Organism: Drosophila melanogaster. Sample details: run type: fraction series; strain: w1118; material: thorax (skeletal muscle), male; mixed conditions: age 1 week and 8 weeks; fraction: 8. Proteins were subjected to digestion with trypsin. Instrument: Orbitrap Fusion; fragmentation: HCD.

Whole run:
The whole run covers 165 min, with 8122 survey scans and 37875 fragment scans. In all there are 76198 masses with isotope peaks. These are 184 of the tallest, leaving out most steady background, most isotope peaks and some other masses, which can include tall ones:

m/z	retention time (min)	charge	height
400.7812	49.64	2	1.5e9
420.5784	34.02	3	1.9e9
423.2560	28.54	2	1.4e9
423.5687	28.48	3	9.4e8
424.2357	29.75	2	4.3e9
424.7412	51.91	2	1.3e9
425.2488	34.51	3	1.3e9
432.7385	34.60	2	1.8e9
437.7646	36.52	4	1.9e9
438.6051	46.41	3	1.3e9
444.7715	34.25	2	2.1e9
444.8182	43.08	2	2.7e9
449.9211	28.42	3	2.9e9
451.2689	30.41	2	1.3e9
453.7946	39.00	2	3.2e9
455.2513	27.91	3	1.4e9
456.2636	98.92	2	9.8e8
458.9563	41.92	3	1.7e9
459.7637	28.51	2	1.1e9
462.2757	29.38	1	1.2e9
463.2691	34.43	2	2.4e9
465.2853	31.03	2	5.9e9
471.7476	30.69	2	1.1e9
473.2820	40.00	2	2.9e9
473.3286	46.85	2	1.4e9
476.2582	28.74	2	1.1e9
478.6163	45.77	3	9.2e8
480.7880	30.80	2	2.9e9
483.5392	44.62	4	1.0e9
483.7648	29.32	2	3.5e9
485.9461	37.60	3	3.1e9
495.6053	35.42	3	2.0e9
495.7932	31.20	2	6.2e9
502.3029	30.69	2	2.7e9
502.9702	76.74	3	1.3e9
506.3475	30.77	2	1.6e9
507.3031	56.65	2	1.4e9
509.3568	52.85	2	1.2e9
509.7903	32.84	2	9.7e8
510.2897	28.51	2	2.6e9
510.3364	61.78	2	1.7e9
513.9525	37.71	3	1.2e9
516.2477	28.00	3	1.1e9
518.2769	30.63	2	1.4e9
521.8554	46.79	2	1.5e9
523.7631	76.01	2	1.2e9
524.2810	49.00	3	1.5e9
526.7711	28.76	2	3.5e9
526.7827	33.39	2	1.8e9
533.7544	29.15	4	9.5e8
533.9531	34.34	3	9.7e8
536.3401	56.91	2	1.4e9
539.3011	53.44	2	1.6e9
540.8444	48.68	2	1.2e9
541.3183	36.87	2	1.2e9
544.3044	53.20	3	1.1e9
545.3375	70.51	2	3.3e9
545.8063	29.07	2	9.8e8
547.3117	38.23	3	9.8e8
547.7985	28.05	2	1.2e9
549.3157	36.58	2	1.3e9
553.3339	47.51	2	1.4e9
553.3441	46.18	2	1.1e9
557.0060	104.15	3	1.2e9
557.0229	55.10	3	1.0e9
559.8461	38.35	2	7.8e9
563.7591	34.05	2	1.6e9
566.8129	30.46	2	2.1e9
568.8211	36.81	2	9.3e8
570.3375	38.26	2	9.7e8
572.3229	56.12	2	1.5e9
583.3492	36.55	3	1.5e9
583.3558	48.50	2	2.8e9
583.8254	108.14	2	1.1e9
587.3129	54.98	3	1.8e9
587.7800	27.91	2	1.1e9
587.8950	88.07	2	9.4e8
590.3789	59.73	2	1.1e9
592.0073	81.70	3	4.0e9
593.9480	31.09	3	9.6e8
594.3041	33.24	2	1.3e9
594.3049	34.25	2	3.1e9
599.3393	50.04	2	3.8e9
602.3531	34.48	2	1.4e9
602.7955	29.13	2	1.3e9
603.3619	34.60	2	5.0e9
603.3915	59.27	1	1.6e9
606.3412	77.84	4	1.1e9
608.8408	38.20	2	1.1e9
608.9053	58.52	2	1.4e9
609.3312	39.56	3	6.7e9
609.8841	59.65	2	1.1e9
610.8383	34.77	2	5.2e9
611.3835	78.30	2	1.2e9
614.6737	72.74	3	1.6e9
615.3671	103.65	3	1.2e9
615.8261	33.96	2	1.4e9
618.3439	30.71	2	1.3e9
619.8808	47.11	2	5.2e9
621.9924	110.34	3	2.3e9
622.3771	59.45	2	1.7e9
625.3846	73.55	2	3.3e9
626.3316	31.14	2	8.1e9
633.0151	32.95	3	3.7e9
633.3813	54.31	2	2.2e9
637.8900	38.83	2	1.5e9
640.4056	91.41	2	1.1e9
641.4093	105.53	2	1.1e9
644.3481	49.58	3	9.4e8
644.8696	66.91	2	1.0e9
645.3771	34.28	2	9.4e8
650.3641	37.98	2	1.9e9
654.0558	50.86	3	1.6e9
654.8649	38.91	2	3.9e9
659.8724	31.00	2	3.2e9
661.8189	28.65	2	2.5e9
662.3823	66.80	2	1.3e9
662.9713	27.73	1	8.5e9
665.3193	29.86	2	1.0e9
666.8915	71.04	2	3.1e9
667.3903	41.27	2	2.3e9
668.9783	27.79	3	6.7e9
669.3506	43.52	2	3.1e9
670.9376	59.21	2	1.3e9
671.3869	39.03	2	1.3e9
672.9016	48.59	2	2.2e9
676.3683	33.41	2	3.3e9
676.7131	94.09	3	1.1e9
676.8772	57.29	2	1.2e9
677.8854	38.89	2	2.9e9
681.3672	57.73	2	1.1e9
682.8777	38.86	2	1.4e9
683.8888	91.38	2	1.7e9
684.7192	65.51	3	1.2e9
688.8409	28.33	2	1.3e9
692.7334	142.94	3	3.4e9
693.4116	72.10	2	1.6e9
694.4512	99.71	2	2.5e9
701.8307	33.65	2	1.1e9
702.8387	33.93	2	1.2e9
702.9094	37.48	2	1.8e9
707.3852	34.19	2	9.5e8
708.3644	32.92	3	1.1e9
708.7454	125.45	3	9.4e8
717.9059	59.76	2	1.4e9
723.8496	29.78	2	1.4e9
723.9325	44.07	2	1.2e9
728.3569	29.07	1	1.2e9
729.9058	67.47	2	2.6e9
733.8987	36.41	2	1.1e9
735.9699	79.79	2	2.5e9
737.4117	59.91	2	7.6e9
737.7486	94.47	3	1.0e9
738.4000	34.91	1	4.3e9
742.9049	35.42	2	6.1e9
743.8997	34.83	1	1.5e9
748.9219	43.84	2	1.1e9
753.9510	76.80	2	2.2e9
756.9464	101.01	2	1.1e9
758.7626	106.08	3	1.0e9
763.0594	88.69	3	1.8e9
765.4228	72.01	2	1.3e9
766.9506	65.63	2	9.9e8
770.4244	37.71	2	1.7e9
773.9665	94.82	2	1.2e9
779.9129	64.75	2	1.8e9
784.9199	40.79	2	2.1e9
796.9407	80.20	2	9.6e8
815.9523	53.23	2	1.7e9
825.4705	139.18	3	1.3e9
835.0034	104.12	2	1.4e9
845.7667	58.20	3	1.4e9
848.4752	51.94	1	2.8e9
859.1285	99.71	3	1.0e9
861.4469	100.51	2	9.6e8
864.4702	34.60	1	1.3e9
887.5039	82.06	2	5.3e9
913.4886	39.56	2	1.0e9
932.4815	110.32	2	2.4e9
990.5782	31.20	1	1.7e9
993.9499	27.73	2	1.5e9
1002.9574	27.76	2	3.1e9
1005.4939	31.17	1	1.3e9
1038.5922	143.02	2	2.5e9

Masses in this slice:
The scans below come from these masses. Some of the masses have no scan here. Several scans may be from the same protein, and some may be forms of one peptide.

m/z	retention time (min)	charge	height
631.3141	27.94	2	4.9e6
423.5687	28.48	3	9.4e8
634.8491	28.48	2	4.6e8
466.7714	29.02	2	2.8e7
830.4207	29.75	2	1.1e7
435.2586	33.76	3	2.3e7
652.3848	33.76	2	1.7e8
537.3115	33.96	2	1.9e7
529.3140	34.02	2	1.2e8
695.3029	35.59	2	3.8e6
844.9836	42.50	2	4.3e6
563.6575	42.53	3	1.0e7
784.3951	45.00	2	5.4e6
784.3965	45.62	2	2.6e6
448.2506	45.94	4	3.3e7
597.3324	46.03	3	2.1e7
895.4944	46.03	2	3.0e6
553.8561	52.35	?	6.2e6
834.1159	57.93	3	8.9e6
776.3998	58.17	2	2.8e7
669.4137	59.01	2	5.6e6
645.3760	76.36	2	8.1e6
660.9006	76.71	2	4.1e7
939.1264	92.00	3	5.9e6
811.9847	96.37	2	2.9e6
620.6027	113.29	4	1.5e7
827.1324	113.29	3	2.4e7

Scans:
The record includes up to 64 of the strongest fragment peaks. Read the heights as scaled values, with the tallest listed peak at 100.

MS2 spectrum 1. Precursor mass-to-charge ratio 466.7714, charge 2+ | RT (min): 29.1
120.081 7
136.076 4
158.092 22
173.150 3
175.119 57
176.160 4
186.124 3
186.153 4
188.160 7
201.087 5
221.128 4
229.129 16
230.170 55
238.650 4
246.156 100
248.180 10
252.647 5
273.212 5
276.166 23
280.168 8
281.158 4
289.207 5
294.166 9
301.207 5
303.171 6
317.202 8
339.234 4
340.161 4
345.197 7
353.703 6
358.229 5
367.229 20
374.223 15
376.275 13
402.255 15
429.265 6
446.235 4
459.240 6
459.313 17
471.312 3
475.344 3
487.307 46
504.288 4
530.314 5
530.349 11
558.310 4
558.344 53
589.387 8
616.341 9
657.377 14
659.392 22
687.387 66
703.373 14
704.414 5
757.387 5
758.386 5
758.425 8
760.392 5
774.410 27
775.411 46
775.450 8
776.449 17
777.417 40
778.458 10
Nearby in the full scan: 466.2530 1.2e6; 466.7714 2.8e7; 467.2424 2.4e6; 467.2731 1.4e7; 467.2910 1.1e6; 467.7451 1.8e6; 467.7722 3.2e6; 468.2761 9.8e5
Peaks accounted for: y2 = 246.156 | b5 = 687.387 | y1 = 175.119 | tag ion = 230.170 | b4 = 558.344 | b3 = 487.307 | a5 = 659.392 | y1-NH3 = 158.092 | a3 = 459.313 | y2-NH3 = 229.129 | b2 = 374.223 | a4 = 530.349 | y6 = 616.341 | b1 = 317.202 | b6 = 758.425 | a1 = 289.207 | AE internal = 201.087 | y4 = 446.235
Proposed peptide: [TMT6plex]-SGLAEAR 0.95

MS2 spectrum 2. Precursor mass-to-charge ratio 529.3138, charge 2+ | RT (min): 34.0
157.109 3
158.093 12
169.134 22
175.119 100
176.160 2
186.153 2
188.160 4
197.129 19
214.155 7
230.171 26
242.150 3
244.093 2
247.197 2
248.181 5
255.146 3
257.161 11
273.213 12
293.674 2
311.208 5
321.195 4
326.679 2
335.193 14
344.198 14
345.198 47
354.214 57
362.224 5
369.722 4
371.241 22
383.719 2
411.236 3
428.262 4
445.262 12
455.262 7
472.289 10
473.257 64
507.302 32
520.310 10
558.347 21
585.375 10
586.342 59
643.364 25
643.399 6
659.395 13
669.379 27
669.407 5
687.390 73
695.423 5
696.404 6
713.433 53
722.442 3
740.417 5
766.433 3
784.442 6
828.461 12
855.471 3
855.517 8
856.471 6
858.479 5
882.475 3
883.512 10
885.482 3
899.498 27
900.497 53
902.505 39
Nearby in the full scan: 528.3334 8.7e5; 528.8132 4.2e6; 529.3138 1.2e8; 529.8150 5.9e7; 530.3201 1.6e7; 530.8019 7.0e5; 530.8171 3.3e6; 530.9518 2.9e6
Peaks accounted for: y1 = 175.119 | b4 = 687.390 | b2 = 473.257 | b3 = 586.342 | y3-NH3 = 354.214 | y6 = 713.433 | b1 = 345.198 | b4-H2O = 669.379 | tag ion = 230.171 | PV-CO internal = 169.134 | y3 = 371.241 | a3 = 558.347 | PV internal = 197.129 | a4 = 659.395 | a2 = 445.262 | y1-NH3 = 158.093 | y2-NH3 = 257.161 | y4 = 472.289 | prec-H2O++ = 520.310 | y5 = 585.375 | b6 = 883.512 | a6 = 855.517 | y4-NH3 = 455.262 | QL-CO internal = 214.155 | y6-NH3 = 696.404 | b5 = 784.442 | y6-H2O = 695.423 | b5-H2O = 766.433 | y1-H2O = 157.109 | QL internal = 242.150
Proposed peptide: [TMT6plex]-DQLTPVR 0.99

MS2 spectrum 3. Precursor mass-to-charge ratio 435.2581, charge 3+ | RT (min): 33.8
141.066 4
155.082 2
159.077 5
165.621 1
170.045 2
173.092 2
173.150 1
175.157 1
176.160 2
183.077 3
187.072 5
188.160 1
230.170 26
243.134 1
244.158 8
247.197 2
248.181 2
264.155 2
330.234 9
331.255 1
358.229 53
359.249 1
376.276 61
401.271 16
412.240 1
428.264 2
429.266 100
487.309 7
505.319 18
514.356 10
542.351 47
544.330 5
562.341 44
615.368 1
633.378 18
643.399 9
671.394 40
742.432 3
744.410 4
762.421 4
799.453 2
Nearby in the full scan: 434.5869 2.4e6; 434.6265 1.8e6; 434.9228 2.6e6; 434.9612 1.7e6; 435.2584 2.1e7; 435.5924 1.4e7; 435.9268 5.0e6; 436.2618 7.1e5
Peaks accounted for: b2 = 429.266 | y1 = 376.276 | b1 = 358.229 | b3 = 542.351 | y3 = 562.341 | b4 = 671.394 | tag ion = 230.170 | y2 = 505.319 | y4 = 633.378 | a2 = 401.271 | a3 = 514.356 | a1 = 330.234 | a4 = 643.399 | y2-H2O++ = 244.158 | y2-H2O = 487.309 | GE-CO internal = 159.077 | GE internal = 187.072 | y3-H2O = 544.330 | y5 = 762.421 | y5-H2O = 744.410 | b5 = 742.432 | b6 = 799.453 | y1-NH3 = 359.249 | y4-H2O = 615.368 | LE internal = 243.134 | b2-NH3 = 412.240
Proposed peptide: [TMT6plex]-QALEAGEK[TMT6plex] 0.99

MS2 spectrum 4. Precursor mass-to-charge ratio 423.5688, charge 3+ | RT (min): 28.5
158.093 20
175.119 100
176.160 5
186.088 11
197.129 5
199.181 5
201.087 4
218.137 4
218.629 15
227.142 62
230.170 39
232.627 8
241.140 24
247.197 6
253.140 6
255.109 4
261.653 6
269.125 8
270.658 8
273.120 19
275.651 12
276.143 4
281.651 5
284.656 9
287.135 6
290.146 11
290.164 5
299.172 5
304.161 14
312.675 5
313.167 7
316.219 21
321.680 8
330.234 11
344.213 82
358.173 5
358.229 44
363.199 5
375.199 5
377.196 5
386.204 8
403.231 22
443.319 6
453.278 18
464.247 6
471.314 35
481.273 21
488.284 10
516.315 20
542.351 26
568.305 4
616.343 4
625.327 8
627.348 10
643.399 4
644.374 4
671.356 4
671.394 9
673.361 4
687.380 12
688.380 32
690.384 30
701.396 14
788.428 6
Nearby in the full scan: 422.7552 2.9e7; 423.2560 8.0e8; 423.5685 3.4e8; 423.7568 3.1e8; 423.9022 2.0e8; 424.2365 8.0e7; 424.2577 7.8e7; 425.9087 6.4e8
Peaks accounted for: y1 = 175.119 | b1 = 344.213 | tag ion = 230.170 | b2++ = 241.140 | y3 = 403.231 | a1 = 316.219 | b2 = 481.273 | y1-NH3 = 158.093 | y4 = 516.315 | y2-NH3 = 273.120 | a2 = 453.278 | y6 = 701.396 | b4-H2O++ = 304.161 | b3-H2O++ = 275.651 | GQ internal = 186.088 | y2 = 290.146 | y5-NH3 = 627.348 | b3++ = 284.656 | b2-NH3++ = 232.627 | y3-NH3 = 386.204 | b4 = 625.327 | b4++ = 313.167 | y7 = 788.428 | b2-NH3 = 464.247 | b5++ = 377.196 | GQL internal = 299.172 | b3-NH3++ = 276.143 | y5 = 644.374 | b3 = 568.305
Proposed peptide: [TMT6plex]-NHSGQLLDR 0.99

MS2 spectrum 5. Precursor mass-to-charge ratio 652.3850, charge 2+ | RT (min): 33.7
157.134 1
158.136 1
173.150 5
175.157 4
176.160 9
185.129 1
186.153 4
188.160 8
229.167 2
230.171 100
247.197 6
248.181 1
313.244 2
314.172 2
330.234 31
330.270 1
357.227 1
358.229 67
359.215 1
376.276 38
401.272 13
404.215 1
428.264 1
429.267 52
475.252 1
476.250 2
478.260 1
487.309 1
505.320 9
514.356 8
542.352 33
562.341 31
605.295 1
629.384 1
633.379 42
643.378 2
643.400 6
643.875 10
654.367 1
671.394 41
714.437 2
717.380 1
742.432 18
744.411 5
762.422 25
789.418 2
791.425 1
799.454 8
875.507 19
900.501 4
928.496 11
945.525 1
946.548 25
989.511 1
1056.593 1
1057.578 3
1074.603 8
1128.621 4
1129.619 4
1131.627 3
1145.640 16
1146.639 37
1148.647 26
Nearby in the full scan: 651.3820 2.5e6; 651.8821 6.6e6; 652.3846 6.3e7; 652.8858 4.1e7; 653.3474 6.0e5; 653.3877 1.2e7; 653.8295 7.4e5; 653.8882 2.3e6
Same neutral mass as scan 3, at another charge and at about the same time. Shared peaks include that scan's b4, b5, b6, y1, y2, y3, y4 and y5.
Peaks accounted for: tag ion = 230.171 | b1 = 358.229 | b2 = 429.267 | y4 = 633.379 | b4 = 671.394 | y1 = 376.276 | b3 = 542.352 | y3 = 562.341 | a1 = 330.234 | y7 = 946.548 | y5 = 762.422 | y6 = 875.507 | b5 = 742.432 | a2 = 401.272 | b7 = 928.496 | prec-NH3++ = 643.875 | y2 = 505.320 | a3 = 514.356 | b6 = 799.454 | a4 = 643.400 | y5-H2O = 744.411 | a7 = 900.501 | a5 = 714.437 | prec-H2O++ = 643.378 | ALE internal = 314.172 | y2-H2O = 487.309 | AL internal = 185.129 | AL-CO internal = 157.134 | b4-NH3 = 654.367
Proposed peptide: [TMT6plex]-QALEAGEK[TMT6plex] 0.99

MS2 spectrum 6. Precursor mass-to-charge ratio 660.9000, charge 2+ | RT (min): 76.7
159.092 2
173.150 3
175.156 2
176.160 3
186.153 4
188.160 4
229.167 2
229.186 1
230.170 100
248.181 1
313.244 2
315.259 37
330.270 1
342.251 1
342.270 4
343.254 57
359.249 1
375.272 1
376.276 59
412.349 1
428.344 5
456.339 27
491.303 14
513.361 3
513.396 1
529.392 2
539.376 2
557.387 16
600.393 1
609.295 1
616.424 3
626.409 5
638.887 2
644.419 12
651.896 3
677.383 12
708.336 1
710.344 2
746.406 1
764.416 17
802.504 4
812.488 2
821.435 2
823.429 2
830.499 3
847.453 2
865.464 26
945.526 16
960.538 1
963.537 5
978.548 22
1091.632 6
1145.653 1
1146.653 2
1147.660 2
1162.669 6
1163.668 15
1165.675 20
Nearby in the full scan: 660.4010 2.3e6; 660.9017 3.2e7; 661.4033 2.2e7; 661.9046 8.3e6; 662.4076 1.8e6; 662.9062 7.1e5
Peaks accounted for: tag ion = 230.170 | y1 = 376.276 | b1 = 343.254 | a1 = 315.259 | b2 = 456.339 | y5 = 865.464 | y6 = 978.548 | y4 = 764.416 | b6 = 945.526 | b3 = 557.387 | y2 = 491.303 | y3 = 677.383 | b4 = 644.419 | a2 = 428.344 | b4-H2O = 626.409 | a5 = 802.504 | b5 = 830.499 | prec-H2O++ = 651.896 | a4 = 616.424 | b3-H2O = 539.376 | b5-H2O = 812.488 | a3 = 529.392 | y5-H2O = 847.453 | immonium W = 159.092 | y6-H2O = 960.538 | y1-NH3 = 359.249 | y4-H2O = 746.406
Proposed peptide: [TMT6plex]-IITSWDK[TMT6plex] 0.99

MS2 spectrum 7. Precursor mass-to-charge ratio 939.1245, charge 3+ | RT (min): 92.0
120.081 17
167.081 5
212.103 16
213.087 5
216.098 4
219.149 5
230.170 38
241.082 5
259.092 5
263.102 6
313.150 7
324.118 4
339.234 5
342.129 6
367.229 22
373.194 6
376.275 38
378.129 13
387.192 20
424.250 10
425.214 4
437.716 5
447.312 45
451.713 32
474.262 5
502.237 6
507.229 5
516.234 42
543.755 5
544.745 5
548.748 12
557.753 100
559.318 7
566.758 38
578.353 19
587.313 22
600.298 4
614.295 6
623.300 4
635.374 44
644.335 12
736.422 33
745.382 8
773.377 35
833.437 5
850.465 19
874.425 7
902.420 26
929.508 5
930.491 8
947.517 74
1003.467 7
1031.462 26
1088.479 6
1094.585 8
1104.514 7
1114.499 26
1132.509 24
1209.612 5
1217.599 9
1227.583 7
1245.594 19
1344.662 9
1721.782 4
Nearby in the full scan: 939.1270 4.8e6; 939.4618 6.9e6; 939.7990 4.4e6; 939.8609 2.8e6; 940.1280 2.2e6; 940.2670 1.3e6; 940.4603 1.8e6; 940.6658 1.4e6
Peaks accounted for: b8-H2O++ = 557.753 | y7 = 947.517 | y2 = 447.312 | y4 = 635.374 | b7++ = 516.234 | b8++ = 566.758 | y1 = 376.275 | tag ion = 230.170 | b5 = 773.377 | y5 = 736.422 | b6++ = 451.713 | b6 = 902.420 | b8-H2O = 1114.499 | b7 = 1031.462 | b8 = 1132.509 | b3 = 587.313 | b1 = 367.229 | b5++ = 387.192 | y6 = 850.465 | y3 = 578.353 | b9 = 1245.594 | immonium F = 120.081 | PN internal = 212.103 | FDD internal = 378.129 | b4 = 644.335 | b2 = 424.250 | a9 = 1217.599 | b10 = 1344.662 | y8 = 1094.585 | a5 = 745.382 | y7-NH3 = 930.491 | a3 = 559.318 | PNT internal = 313.150 | a6 = 874.425 | a7 = 1003.467 | b9-H2O = 1227.583 | a8 = 1104.514 | b9-H2O++ = 614.295 | FD internal = 263.102 | b7-H2O++ = 507.229 | y7-H2O = 929.508 | y6-NH3 = 833.437 | y9 = 1209.612 | y7++ = 474.262 | a1 = 339.234 | EE-H2O internal = 241.082 | EE internal = 259.092 | b9++ = 623.300 | b13 = 1721.782 | NT internal = 216.098
Proposed peptide: [TMT6plex]-HGYGEEETLVFDDFPNTGMAK[TMT6plex] 0.99

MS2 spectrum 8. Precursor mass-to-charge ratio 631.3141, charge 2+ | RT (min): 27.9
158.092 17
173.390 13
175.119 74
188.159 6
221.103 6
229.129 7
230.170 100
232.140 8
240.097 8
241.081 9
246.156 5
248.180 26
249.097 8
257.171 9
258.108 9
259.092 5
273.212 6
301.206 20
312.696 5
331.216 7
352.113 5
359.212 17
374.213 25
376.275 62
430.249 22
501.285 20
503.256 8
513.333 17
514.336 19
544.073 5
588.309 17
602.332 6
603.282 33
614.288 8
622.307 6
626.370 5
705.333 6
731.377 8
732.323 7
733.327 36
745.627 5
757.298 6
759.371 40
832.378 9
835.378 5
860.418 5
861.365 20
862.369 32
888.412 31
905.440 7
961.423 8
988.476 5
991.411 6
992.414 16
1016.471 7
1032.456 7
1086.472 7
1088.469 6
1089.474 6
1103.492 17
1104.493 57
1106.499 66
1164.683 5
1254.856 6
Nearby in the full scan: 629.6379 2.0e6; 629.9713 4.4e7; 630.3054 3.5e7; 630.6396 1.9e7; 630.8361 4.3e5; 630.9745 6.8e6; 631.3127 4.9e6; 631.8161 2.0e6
Peaks accounted for: tag ion = 230.170 | y1 = 175.119 | b5 = 759.371 | b6 = 888.412 | y3 = 374.213 | b2 = 430.249 | b3 = 501.285 | b1 = 301.206 | y1-NH3 = 158.092 | y7 = 832.378 | y4 = 503.256 | y8 = 961.423 | y5-H2O = 614.288 | a5 = 731.377 | b7 = 1016.471 | y2-NH3 = 229.129 | prec-H2O++ = 622.307 | a1 = 273.212 | a7 = 988.476 | y2 = 246.156 | a6 = 860.418
Proposed peptide: [TMT6plex]-AEAEEEQAR 0.99

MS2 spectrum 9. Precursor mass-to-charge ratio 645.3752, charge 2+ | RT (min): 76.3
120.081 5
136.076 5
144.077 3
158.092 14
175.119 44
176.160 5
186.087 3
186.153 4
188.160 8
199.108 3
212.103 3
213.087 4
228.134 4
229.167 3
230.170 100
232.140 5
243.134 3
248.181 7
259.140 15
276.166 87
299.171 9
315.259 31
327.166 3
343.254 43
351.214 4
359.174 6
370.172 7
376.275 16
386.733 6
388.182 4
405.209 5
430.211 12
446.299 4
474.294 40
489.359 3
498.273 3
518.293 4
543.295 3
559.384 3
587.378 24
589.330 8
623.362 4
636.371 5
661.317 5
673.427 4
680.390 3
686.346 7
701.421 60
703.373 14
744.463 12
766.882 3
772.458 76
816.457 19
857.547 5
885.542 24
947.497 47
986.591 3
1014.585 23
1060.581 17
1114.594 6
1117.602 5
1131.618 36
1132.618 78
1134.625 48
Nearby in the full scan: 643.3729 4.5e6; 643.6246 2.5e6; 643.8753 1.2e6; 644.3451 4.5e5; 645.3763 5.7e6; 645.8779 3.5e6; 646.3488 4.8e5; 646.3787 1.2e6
Peaks accounted for: tag ion = 230.170 | y2 = 276.166 | b5 = 772.458 | b4 = 701.421 | y8 = 947.497 | y1 = 175.119 | b1 = 343.254 | b2 = 474.294 | a1 = 315.259 | b3 = 587.378 | b6 = 885.542 | b7 = 1014.585 | y7 = 816.457 | y2-NH3 = 259.140 | y1-NH3 = 158.092 | y6 = 703.373 | MLNA internal = 430.211 | a5 = 744.463 | LNA internal = 299.171 | y5 = 589.330 | y6-NH3 = 686.346 | MLN internal = 359.174 | a6 = 857.547 | prec-H2O++ = 636.371 | y3 = 405.209 | y4 = 518.293 | a2 = 446.299 | a4 = 673.427 | y3-NH3 = 388.182 | LN internal = 228.134 | a3 = 559.384 | a7 = 986.591 | NA internal = 186.087 | IE internal = 243.134
Proposed peptide: [TMT6plex]-IMLNAIETR 0.99

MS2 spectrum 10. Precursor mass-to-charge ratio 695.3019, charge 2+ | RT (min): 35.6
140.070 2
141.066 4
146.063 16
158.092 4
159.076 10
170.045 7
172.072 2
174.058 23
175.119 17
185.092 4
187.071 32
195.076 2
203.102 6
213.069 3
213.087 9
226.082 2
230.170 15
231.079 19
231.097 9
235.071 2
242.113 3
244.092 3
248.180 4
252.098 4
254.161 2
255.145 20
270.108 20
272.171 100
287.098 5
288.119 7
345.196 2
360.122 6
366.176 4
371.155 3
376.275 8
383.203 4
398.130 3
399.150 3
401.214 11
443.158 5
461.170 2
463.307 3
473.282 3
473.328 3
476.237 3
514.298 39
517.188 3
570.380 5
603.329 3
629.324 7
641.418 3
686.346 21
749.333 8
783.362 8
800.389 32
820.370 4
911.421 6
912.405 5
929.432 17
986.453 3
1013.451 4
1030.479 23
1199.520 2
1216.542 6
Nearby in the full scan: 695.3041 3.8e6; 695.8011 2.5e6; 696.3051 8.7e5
Peaks accounted for: y2 = 272.171 | y4 = 514.298 | y7 = 800.389 | GE internal = 187.071 | y9 = 1030.479 | b1 = 174.058 | y6 = 686.346 | y2-NH3 = 255.145 | GET-H2O internal = 270.108 | b2 = 231.079 | y1 = 175.119 | y8 = 929.432 | a1 = 146.063 | y3 = 401.214 | GE-CO internal = 159.076 | ET internal = 231.097 | ET-H2O internal = 213.087 | y7-NH3 = 783.362 | GET internal = 288.119 | y5 = 629.324 | ET-CO internal = 203.102 | y11 = 1216.542 | b3 = 360.122 | y8-H2O = 911.421 | b4-H2O = 443.158 | NGD internal = 287.098 | y8-NH3 = 912.405 | y3-H2O = 383.203 | y1-NH3 = 158.092 | y9-NH3 = 1013.451 | b2-H2O = 213.069 | EN internal = 244.092 | y2-H2O = 254.161 | NG internal = 172.072 | y11-NH3 = 1199.520 | b4 = 461.170 | EN-H2O internal = 226.082
Proposed peptide: [Acetyl]-MGETENGDIEPR 0.99

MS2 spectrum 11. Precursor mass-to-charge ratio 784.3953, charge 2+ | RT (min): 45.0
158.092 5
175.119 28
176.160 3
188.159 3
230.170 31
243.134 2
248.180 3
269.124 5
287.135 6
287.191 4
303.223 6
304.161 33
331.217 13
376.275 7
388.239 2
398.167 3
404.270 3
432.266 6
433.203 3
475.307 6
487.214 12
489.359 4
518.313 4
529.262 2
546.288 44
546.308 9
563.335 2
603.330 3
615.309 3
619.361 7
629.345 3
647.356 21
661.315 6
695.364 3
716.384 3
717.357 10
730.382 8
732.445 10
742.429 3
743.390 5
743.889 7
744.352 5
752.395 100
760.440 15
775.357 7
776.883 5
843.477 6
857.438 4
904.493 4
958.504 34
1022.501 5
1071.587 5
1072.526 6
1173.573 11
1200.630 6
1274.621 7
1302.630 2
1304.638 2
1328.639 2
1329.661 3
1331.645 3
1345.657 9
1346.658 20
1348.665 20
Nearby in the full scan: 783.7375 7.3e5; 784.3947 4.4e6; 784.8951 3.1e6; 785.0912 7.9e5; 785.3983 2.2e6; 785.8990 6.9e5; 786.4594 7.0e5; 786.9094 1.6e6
Peaks accounted for: prec-CH4SO++ = 752.395 | y4 = 546.288 | b7-CH4SO = 958.504 | y2 = 304.161 | tag ion = 230.170 | y1 = 175.119 | b4 = 647.356 | b5 = 760.440 | b1 = 331.217 | y10-CH4SO = 1173.573 | a5 = 732.445 | b3 = 546.308 | a4 = 619.361 | a1 = 303.223 | b9-CH4SO = 1200.630 | b2 = 432.266 | y2-NH3 = 287.135 | b6-CH4SO = 843.477 | y9-CH4SO = 1072.526 | y5 = 661.315 | b7 = 1022.501 | b8-CH4SO = 1071.587 | y1-NH3 = 158.092 | y6-CH4SO = 744.352 | y7-CH4SO = 857.438 | a3 = 518.313 | b4-H2O = 629.345 | a2 = 404.270 | y3 = 433.203 | b5-H2O = 742.429 | y4-NH3 = 529.262
Proposed peptide: [TMT6plex]-TTNTLM[Oxidation]DLEER 0.99

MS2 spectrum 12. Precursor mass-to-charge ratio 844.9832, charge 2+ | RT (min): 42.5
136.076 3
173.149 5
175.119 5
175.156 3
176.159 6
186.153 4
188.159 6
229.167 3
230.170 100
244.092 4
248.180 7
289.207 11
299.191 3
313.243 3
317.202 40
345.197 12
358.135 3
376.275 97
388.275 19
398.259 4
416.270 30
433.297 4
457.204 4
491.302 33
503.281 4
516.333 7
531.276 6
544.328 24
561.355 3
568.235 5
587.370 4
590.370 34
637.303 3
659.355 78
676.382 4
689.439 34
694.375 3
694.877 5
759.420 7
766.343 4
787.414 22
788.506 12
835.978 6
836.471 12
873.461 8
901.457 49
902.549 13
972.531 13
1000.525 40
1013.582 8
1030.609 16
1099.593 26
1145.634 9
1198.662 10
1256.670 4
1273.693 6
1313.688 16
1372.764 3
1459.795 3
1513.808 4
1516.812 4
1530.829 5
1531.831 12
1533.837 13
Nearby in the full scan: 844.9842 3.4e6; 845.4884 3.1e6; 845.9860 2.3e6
Peaks accounted for: tag ion = 230.170 | y1 = 376.275 | b4 = 659.355 | b6 = 901.457 | b1 = 317.202 | b7 = 1000.525 | y3 = 590.370 | y4 = 689.439 | y2 = 491.302 | b2 = 416.270 | b8 = 1099.593 | b3 = 544.328 | b5 = 787.414 | a2 = 388.275 | b10 = 1313.688 | y7 = 1030.609 | y6 = 902.549 | a7 = 972.531 | prec-NH3++ = 836.471 | y5 = 788.506 | a1 = 289.207 | b9 = 1198.662 | y8 = 1145.634 | a6 = 873.461 | y7-NH3 = 1013.582 | a5 = 759.420 | a3 = 516.333 | y9 = 1273.693 | prec-H2O++ = 835.978 | QD internal = 244.092 | b2-H2O = 398.259 | DQNV internal = 457.204 | y9-NH3 = 1256.670 | y10 = 1372.764 | DQN internal = 358.135
Proposed peptide: [TMT6plex]-SVQDQNVVVDK[TMT6plex] 0.99

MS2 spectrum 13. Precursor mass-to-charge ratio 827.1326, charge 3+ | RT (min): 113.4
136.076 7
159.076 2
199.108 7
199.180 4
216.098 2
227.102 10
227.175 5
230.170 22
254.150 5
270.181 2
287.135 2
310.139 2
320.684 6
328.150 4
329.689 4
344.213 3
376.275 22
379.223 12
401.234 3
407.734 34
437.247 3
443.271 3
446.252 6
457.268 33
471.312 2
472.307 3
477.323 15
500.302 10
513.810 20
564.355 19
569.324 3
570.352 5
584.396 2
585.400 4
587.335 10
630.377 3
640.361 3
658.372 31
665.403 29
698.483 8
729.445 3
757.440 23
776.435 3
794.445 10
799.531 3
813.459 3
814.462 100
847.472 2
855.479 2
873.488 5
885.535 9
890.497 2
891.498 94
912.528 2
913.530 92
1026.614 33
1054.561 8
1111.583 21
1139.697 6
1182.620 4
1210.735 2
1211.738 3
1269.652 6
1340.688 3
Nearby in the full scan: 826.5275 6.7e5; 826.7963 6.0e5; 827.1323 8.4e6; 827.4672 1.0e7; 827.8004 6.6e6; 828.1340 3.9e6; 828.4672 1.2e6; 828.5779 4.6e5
Peaks accounted for: b7 = 814.462 | y6 = 891.498 | b8 = 913.530 | b9 = 1026.614 | b5 = 658.372 | y4 = 665.403 | b6 = 757.440 | tag ion = 230.170 | y1 = 376.275 | y8 = 1111.583 | y3 = 564.355 | y2 = 477.323 | b3 = 500.302 | PE internal = 227.102 | b4 = 587.335 | y5 = 794.445 | a8 = 885.535 | y7 = 1054.561 | PE-CO internal = 199.108 | immonium Y = 136.076 | y6++ = 446.252 | b10 = 1139.697 | y10 = 1269.652 | y6-H2O = 873.488 | IL internal = 227.175 | y9 = 1182.620 | IL-CO internal = 199.180 | PET internal = 328.150 | y6-H2O++ = 437.247 | a5 = 630.377 | b5-H2O = 640.361 | b1 = 344.213 | b4-H2O = 569.324 | a3 = 472.307 | b2 = 401.234 | y11 = 1340.688 | y5-H2O = 776.435 | b11 M+1 = 1211.738 | a6 = 729.445 | SAG internal = 216.098 | b11 = 1210.735 | ASAG internal = 287.135 | SA internal = 159.076 | GVI internal = 270.181 | PET-H2O internal = 310.139
Proposed peptide: [TMT6plex]-NGVSAVGVILASAGYPETSTK[TMT6plex] 0.99

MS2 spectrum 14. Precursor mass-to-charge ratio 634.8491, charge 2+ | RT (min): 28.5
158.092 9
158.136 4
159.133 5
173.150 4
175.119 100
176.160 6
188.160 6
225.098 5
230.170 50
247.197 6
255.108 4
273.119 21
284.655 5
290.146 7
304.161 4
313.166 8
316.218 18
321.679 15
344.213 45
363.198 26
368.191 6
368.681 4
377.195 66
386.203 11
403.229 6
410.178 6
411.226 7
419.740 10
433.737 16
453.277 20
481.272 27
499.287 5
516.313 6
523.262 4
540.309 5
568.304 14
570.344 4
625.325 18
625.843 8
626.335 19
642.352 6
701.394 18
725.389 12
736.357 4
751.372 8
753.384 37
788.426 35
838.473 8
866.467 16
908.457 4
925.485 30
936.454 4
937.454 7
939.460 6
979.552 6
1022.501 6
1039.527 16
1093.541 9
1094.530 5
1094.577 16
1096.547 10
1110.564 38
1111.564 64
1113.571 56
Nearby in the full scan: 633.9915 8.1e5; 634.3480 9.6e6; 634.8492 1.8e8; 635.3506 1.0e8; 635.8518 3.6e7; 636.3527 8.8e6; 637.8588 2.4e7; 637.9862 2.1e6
The same neutral mass as scan 4, in a different charge state and at about the same time. The peaks in common include that scan's b4++, b5++, y1, y2, y3, y4, y6 and y7.
Peaks accounted for: y1 = 175.119 | b5++ = 377.195 | tag ion = 230.170 | b1 = 344.213 | b5 = 753.384 | y7 = 788.426 | y8 = 925.485 | b2 = 481.272 | y2-NH3 = 273.119 | a2 = 453.277 | prec-NH3++ = 626.335 | y6 = 701.394 | a1 = 316.218 | b4 = 625.325 | b6++ = 433.737 | b8 = 1094.577 | b6 = 866.467 | b3 = 568.304 | a5 = 725.389 | y3-NH3 = 386.203 | y1-NH3 = 158.092 | b4++ = 313.166 | a6 = 838.473 | prec-H2O++ = 625.843 | y2 = 290.146 | y4 = 516.313 | y3 = 403.229 | b5-H2O++ = 368.191 | HSGQ internal = 410.178 | b7 = 979.552 | HS internal = 225.098 | y4-NH3 = 499.287 | a3 = 540.309 | b5-NH3++ = 368.681 | b4-H2O++ = 304.161 | y8-NH3 = 908.457 | b5-NH3 = 736.357
Proposed peptide: [TMT6plex]-NHSGQLLDR 0.99

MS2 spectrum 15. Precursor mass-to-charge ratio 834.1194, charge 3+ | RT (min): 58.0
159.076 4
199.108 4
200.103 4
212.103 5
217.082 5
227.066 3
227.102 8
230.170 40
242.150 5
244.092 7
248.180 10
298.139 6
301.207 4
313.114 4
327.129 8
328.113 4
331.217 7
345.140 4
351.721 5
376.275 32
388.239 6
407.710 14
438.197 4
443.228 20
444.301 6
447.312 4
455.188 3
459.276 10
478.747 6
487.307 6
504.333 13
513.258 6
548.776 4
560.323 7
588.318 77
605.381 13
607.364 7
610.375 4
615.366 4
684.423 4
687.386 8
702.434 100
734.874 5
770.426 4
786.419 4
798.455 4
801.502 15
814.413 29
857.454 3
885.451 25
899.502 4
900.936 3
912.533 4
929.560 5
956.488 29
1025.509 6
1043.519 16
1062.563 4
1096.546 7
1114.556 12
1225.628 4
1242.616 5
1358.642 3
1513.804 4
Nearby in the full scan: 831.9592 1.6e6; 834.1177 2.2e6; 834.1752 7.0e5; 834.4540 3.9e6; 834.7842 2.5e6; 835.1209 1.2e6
Peaks accounted for: y4 = 702.434 | b4 = 588.318 | tag ion = 230.170 | y1 = 376.275 | b8 = 956.488 | b6 = 814.413 | b7 = 885.451 | b9 = 1043.519 | y5 = 801.502 | y2 = 504.333 | y3 = 605.381 | b10 = 1114.556 | b3 = 459.276 | EP internal = 227.102 | QDT-H2O internal = 327.129 | a4 = 560.323 | QD internal = 244.092 | b10-H2O = 1096.546 | b9-H2O = 1025.509 | b2 = 388.239 | AEP internal = 298.139 | y2-NH3 = 487.307 | LQ internal = 242.150 | y4++ = 351.721 | DT internal = 217.082 | b11 = 1242.616 | y6 = 929.560 | y4-H2O = 684.423 | SA internal = 159.076 | b1 = 301.207 | a6 = 786.419 | AQ internal = 200.103 | PT internal = 199.108 | y6-NH3 = 912.533 | QDT internal = 345.140 | a7 = 857.454
Proposed peptide: [TMT6plex]-ASAEPEAASAQDTLQVPTQK[TMT6plex] 0.90

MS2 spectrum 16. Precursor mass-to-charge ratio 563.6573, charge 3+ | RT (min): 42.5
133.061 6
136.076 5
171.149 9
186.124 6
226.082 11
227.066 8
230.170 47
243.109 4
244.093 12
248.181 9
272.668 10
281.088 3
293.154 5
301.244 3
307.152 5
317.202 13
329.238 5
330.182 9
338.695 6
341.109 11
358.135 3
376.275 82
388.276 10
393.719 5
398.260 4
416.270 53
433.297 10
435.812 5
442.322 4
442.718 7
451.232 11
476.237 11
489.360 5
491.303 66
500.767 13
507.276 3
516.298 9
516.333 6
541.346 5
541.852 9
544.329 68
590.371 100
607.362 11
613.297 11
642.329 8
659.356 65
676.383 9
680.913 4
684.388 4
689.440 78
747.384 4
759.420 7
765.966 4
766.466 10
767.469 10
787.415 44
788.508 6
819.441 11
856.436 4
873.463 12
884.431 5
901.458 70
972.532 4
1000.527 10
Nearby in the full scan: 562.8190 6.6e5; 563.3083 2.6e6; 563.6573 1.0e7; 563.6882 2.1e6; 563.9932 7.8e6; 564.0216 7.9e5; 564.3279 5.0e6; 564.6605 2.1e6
The same neutral mass as scan 12, in a different charge state and at about the same time. Shared peaks include that scan's b5, b6, b7, y1, y2, y3, y4 and y5.
Peaks accounted for: y3 = 590.371 | y1 = 376.275 | y4 = 689.440 | b6 = 901.458 | b3 = 544.329 | y2 = 491.303 | b4 = 659.356 | b2 = 416.270 | tag ion = 230.170 | b5 = 787.415 | b1 = 317.202 | QD internal = 244.093 | a6 = 873.463 | b7 = 1000.527 | a2 = 388.276 | b4-NH3 = 642.329 | a5 = 759.420 | y5 = 788.508 | a3 = 516.333 | b6-NH3 = 884.431 | b2-H2O = 398.260 | a7 = 972.532 | QN internal = 243.109 | DQN internal = 358.135
Proposed peptide: [TMT6plex]-SVQDQNVVVDK[TMT6plex] 0.99

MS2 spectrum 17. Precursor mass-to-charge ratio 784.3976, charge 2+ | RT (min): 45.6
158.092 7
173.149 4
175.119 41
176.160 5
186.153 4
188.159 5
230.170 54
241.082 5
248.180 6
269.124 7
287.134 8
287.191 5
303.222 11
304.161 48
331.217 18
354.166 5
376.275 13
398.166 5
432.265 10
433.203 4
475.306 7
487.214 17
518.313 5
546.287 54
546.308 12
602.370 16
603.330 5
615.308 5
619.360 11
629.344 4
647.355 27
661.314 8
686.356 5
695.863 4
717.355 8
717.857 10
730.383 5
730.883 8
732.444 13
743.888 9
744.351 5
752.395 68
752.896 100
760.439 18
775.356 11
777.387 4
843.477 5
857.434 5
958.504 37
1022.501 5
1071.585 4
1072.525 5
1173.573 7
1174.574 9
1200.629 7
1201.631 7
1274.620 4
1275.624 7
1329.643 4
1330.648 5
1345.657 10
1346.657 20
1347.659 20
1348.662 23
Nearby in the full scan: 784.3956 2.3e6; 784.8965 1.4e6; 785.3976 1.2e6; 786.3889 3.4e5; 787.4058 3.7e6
Same precursor as scan 11. Shared peaks include that scan's b4, b5, b7, y1, y2, y3, y4 and y5.
Peaks accounted for: prec-CH4SO++ M+1 = 752.896 | prec-CH4SO++ = 752.395 | tag ion = 230.170 | y4 = 546.287 | y2 = 304.161 | y1 = 175.119 | b7-CH4SO = 958.504 | b4 = 647.355 | b5 = 760.439 | b1 = 331.217 | a5 = 732.444 | b3 = 546.308 | a4 = 619.360 | a1 = 303.222 | b2 = 432.265 | y10-CH4SO M+1 = 1174.574 | y2-NH3 = 287.134 | y5 = 661.314 | y1-NH3 = 158.092 | b9-CH4SO M+1 = 1201.631 | y10-CH4SO = 1173.573 | b9-CH4SO = 1200.629 | y7-CH4SO = 857.434 | b6-CH4SO = 843.477 | b7 = 1022.501 | a3 = 518.313 | y9-CH4SO = 1072.525 | y6-CH4SO = 744.351 | b8-CH4SO = 1071.585 | b4-H2O = 629.344 | y3 = 433.203
Proposed peptide: [TMT6plex]-TTNTLM[Oxidation]DLEER 0.99

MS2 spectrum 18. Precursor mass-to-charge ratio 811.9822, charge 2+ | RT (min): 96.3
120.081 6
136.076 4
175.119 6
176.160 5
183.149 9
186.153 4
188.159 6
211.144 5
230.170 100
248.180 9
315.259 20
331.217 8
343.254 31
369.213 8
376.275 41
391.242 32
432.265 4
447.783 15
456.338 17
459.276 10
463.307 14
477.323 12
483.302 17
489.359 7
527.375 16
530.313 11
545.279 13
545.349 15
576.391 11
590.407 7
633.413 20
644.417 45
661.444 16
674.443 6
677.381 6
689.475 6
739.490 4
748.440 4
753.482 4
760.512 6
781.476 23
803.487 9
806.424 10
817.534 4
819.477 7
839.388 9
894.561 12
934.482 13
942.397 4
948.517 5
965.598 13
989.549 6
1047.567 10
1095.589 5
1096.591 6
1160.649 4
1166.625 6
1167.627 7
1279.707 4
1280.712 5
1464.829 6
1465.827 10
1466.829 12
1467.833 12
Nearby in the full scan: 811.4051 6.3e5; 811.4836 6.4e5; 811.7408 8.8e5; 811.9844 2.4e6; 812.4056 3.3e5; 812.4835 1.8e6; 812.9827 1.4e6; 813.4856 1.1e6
Peaks accounted for: tag ion = 230.170 | y1 = 376.275 | y2 = 463.307 | b6 = 934.482 | y3 = 576.391 | b3 = 530.313 | b5 = 806.424 | b7 = 1047.567 | b2 = 459.276 | b1 = 331.217 | b4 = 677.381 | y4 = 689.475 | immonium F = 120.081 | b8 = 1160.649 | y5 = 817.534
Proposed peptide: [TMT6plex]-TQAFEQLLSK[TMT6plex] 0.99

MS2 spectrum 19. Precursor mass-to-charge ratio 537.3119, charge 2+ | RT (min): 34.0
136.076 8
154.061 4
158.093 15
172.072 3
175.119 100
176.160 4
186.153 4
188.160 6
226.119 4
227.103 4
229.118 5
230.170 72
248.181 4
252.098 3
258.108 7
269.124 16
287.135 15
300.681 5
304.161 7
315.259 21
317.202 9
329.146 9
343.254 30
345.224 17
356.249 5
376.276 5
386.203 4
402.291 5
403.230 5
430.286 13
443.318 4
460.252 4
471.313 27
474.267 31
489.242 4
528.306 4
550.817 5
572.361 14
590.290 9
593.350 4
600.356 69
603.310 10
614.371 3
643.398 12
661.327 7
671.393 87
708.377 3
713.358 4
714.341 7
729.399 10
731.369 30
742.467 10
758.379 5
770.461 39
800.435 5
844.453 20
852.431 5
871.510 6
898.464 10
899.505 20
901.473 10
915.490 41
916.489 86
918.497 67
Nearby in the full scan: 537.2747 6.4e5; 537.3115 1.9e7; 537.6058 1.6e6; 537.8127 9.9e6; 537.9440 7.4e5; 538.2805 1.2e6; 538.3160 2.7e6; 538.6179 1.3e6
Peaks accounted for: y1 = 175.119 | b4 = 671.393 | tag ion = 230.170 | b3 = 600.356 | b5 = 770.461 | y4 = 474.267 | b1 = 343.254 | y6 = 731.369 | b2 = 471.313 | a1 = 315.259 | b6 = 899.505 | y2-NH3 = 287.135 | y1-NH3 = 158.093 | a3 = 572.361 | a4 = 643.398 | a5 = 742.467 | y5 = 603.310 | QEA internal = 329.146 | y2 = 304.161 | QE internal = 258.108 | y6-NH3 = 714.341 | a6 = 871.510 | VE internal = 229.118 | y3 = 403.230 | y3-NH3 = 386.203 | prec-H2O++ = 528.306 | y6-H2O = 713.358 | a2 = 443.318
Proposed peptide: [TMT6plex]-LQEAVER 0.95

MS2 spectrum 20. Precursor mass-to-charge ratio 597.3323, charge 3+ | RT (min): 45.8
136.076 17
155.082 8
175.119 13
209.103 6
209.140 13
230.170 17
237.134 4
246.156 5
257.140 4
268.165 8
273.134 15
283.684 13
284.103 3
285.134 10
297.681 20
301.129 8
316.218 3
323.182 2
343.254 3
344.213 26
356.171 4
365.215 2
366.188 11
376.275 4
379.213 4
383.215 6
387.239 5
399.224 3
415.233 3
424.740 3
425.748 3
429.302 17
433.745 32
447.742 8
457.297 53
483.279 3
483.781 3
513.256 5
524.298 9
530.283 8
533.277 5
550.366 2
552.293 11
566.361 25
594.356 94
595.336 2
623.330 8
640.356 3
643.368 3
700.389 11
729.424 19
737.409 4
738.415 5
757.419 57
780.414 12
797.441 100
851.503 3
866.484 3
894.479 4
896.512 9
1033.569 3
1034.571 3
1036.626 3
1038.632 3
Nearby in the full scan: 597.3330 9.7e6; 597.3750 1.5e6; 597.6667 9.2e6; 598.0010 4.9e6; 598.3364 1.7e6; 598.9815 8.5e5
Peaks accounted for: y7 = 797.441 | b3 = 594.356 | b4 = 757.419 | b2 = 457.297 | b1 = 344.213 | a3 = 566.361 | b3++ = 297.681 | a4 = 729.424 | a2 = 429.302 | immonium Y = 136.076 | tag ion = 230.170 | HY-CO internal = 273.134 | y1 = 175.119 | HV-CO internal = 209.140 | y7-NH3 = 780.414 | y6 = 700.389 | PGIFH internal = 552.293 | y3-NH3 = 366.188 | FH internal = 285.134 | y8 = 896.512 | b5++ = 447.742 | HY internal = 301.129 | PGIFHA internal = 623.330 | PGI internal = 268.165 | y4 = 530.283 | PG internal = 155.082 | HA internal = 209.103 | y3 = 383.215 | y2 = 246.156 | y4-NH3 = 513.256 | FH-CO internal = 257.140 | b4++ = 379.213 | HV internal = 237.134 | FHA internal = 356.171 | b5 = 894.479 | PGIF internal = 415.233 | y9 M+1 = 1034.571 | a5 = 866.484 | a1 = 316.218 | y9 = 1033.569 | y7++ = 399.224 | y5 = 643.368
Proposed peptide: [TMT6plex]-NLHYHVPGIFHAR 0.99

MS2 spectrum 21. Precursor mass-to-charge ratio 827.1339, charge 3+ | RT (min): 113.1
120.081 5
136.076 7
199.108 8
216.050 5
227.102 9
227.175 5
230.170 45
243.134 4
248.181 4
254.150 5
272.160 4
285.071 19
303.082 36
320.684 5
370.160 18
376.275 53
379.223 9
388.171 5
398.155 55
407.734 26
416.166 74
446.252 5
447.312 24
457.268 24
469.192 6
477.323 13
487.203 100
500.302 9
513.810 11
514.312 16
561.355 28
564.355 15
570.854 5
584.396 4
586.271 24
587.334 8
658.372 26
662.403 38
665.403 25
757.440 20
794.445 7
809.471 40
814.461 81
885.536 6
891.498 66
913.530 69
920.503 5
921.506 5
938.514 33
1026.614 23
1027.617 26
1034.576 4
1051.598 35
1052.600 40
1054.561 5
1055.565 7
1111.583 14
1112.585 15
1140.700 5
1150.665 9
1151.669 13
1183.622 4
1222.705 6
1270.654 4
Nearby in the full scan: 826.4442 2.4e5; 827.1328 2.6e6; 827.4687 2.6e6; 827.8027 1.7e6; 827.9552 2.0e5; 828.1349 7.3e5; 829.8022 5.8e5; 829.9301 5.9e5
Same precursor as scan 13 and at about the same time. The peaks in common include that scan's y2, y3, y4, y5, y6, y6++, y7 and y8.
Peaks accounted for: b7 = 814.461 | b8 = 913.530 | y6 = 891.498 | y1 = 376.275 | tag ion = 230.170 | y17-NH3++ = 938.514 | b5 = 658.372 | b9 M+1 = 1027.617 | y4 = 665.403 | b9 = 1026.614 | b6 = 757.440 | y8 M+1 = 1112.585 | y3 = 564.355 | y8 = 1111.583 | y2 = 477.323 | b3 = 500.302 | b4 = 587.334 | y7 M+1 = 1055.565 | y5 = 794.445 | immonium Y = 136.076 | a8 = 885.536 | y7 = 1054.561 | LAS-H2O internal = 254.150 | y6++ = 446.252 | LAS internal = 272.160
Proposed peptide: [TMT6plex]-NGVSAVGVILASAGYPETSTK[TMT6plex] 0.99

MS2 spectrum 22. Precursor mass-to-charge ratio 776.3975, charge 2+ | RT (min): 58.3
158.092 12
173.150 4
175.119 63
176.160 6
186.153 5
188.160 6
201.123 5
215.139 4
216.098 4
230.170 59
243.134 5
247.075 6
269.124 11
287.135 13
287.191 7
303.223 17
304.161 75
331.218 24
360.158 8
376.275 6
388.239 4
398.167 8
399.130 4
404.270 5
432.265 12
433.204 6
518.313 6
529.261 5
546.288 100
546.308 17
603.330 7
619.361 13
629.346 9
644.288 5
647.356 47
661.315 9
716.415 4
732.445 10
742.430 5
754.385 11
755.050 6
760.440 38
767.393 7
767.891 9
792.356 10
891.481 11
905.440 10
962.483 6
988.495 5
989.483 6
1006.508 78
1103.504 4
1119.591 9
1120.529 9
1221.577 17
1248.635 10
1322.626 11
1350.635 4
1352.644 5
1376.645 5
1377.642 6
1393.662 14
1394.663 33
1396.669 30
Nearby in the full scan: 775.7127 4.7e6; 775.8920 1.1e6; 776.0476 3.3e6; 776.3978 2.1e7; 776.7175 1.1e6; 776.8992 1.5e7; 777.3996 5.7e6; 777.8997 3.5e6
Compared with scan 11, this peptide measures about 16.00 Da lighter. Recurring here: scan 11's b3, b4, b5, y1, y2, y3, y4 and y5. Shifted by that mass: scan 11's b7 to 1006.508.
Peaks accounted for: y4 = 546.288 | b7 = 1006.508 | y2 = 304.161 | y1 = 175.119 | tag ion = 230.170 | b4 = 647.356 | b5 = 760.440 | b1 = 331.218 | a1 = 303.223 | y10 = 1221.577 | b3 = 546.308 | a4 = 619.361 | y2-NH3 = 287.135 | b2 = 432.265 | y1-NH3 = 158.092 | b6 = 891.481 | a5 = 732.445 | y7 = 905.440 | b9 = 1248.635 | y6 = 792.356 | prec-NH3++ = 767.891 | b4-H2O = 629.346 | y9 = 1120.529 | b8 = 1119.591 | y5 = 661.315 | LMD internal = 360.158 | prec-H2O++ = 767.393 | y3 = 433.204 | MD internal = 247.075 | b7-NH3 = 989.483 | a3 = 518.313 | y5-NH3 = 644.288 | b5-H2O = 742.430 | LE internal = 243.134 | a2 = 404.270 | y4-NH3 = 529.261 | b7-H2O = 988.495 | TL internal = 215.139 | TN internal = 216.098 | y9-NH3 = 1103.504
Proposed peptide: [TMT6plex]-TTNTLMDLEER 0.99

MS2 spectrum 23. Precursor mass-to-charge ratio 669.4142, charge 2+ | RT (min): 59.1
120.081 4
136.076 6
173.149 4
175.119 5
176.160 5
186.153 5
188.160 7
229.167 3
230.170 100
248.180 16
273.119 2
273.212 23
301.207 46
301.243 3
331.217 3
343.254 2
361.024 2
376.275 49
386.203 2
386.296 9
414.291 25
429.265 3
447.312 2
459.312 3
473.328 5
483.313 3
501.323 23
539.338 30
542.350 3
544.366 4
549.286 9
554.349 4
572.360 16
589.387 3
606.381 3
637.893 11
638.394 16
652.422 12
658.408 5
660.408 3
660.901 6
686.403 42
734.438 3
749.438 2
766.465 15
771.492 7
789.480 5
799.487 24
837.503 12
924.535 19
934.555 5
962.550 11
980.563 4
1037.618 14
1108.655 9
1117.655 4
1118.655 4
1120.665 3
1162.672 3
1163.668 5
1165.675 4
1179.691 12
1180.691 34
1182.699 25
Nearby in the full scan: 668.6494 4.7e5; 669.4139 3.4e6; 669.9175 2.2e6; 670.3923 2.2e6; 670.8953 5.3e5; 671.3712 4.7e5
Peaks accounted for: tag ion = 230.170 | y1 = 376.275 | b1 = 301.207 | b5 = 686.403 | y2 = 539.338 | b2 = 414.291 | b6 = 799.487 | b3 = 501.323 | a1 = 273.212 | y6 = 924.535 | b4 = 572.360 | y4 = 766.465 | y7 = 1037.618 | y3 = 652.422 | y5 = 837.503 | b7 = 962.550 | a2 = 386.296 | a6 = 771.492 | immonium Y = 136.076 | prec-NH3++ = 660.901 | a3 = 473.328 | a5 = 658.408 | a7 = 934.555 | a4 = 544.366 | b4-H2O = 554.349 | prec-H2O++ = 660.408 | b3-H2O = 483.313 | y4-NH3 = 749.438 | SAN internal = 273.119 | LSAN internal = 386.203
Proposed peptide: [TMT6plex]-ALSANLYK[TMT6plex] 0.99

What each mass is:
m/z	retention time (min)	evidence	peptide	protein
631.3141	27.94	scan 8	[TMT6plex]-AEAEEEQAR	Strn-Mlck
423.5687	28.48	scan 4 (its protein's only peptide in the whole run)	[TMT6plex]-NHSGQLLDR	AGBE-RA (rests on one peptide)
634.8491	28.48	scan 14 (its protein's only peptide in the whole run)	[TMT6plex]-NHSGQLLDR	AGBE-RA (rests on one peptide)
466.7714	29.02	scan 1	[TMT6plex]-SGLAEAR	Ttc7
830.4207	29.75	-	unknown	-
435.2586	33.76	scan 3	[TMT6plex]-QALEAGEK[TMT6plex]	Gart
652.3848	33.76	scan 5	[TMT6plex]-QALEAGEK[TMT6plex]	Gart
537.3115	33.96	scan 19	[TMT6plex]-LQEAVER	Ttc7
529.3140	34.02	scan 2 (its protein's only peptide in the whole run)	[TMT6plex]-DQLTPVR	cpa (rests on one peptide)
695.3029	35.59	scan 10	[Acetyl]-MGETENGDIEPR	Strn-Mlck
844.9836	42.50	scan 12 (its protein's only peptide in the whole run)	[TMT6plex]-SVQDQNVVVDK[TMT6plex]	blobby (rests on one peptide)
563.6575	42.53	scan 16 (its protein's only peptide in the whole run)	[TMT6plex]-SVQDQNVVVDK[TMT6plex]	blobby (rests on one peptide)
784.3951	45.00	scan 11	[TMT6plex]-TTNTLM[Oxidation]DLEER	alt
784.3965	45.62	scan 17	[TMT6plex]-TTNTLM[Oxidation]DLEER	alt
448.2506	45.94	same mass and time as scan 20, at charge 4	[TMT6plex]-NLHYHVPGIFHAR	Strn-Mlck
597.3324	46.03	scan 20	[TMT6plex]-NLHYHVPGIFHAR	Strn-Mlck
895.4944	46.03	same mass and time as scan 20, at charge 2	[TMT6plex]-NLHYHVPGIFHAR	Strn-Mlck
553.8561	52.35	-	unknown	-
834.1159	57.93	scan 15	[TMT6plex]-ASAEPEAASAQDTLQVPTQK[TMT6plex]	Strn-Mlck
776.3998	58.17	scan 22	[TMT6plex]-TTNTLMDLEER	alt
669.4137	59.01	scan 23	[TMT6plex]-ALSANLYK[TMT6plex]	alt
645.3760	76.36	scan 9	[TMT6plex]-IMLNAIETR	Ttc7
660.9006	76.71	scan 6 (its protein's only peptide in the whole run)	[TMT6plex]-IITSWDK[TMT6plex]	Tmem126 (rests on one peptide)
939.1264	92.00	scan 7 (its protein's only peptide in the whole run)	[TMT6plex]-HGYGEEETLVFDDFPNTGMAK[TMT6plex]	Alp4 (rests on one peptide)
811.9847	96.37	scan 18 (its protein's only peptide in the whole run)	[TMT6plex]-TQAFEQLLSK[TMT6plex]	Vps53 (rests on one peptide)
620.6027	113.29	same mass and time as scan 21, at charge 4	[TMT6plex]-NGVSAVGVILASAGYPETSTK[TMT6plex]	Gart
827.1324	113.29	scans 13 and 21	[TMT6plex]-NGVSAVGVILASAGYPETSTK[TMT6plex]	Gart

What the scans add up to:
- Scans 1, 9 and 19: 3 peptides of Tetratricopeptide repeat domain 7, isoform A (Ttc7, Q7KN74). These scans cover residues 76-82, 267-273 and 276-284 of its 861 residues.
- Scans 3, 5, 13 and 21: 2 peptides of Trifunctional purine biosynthetic protein adenosine-3 (Gart, P00967). These scans cover residues 333-353 and 1278-1285 of its 1353 residues.
- Scans 8, 10, 15 and 20: 4 peptides of Stretchin-Mlck, isoform R (Strn-Mlck, A1ZA73). These scans cover residues 1-32, 647-659 and 689-697 of its 1918 residues.
- Scans 11, 17, 22 and 23: 2 peptides of Aluminum tubes, isoform G (alt, Q960Y8). These scans cover residues 41-48 and 834-844 of its 874 residues.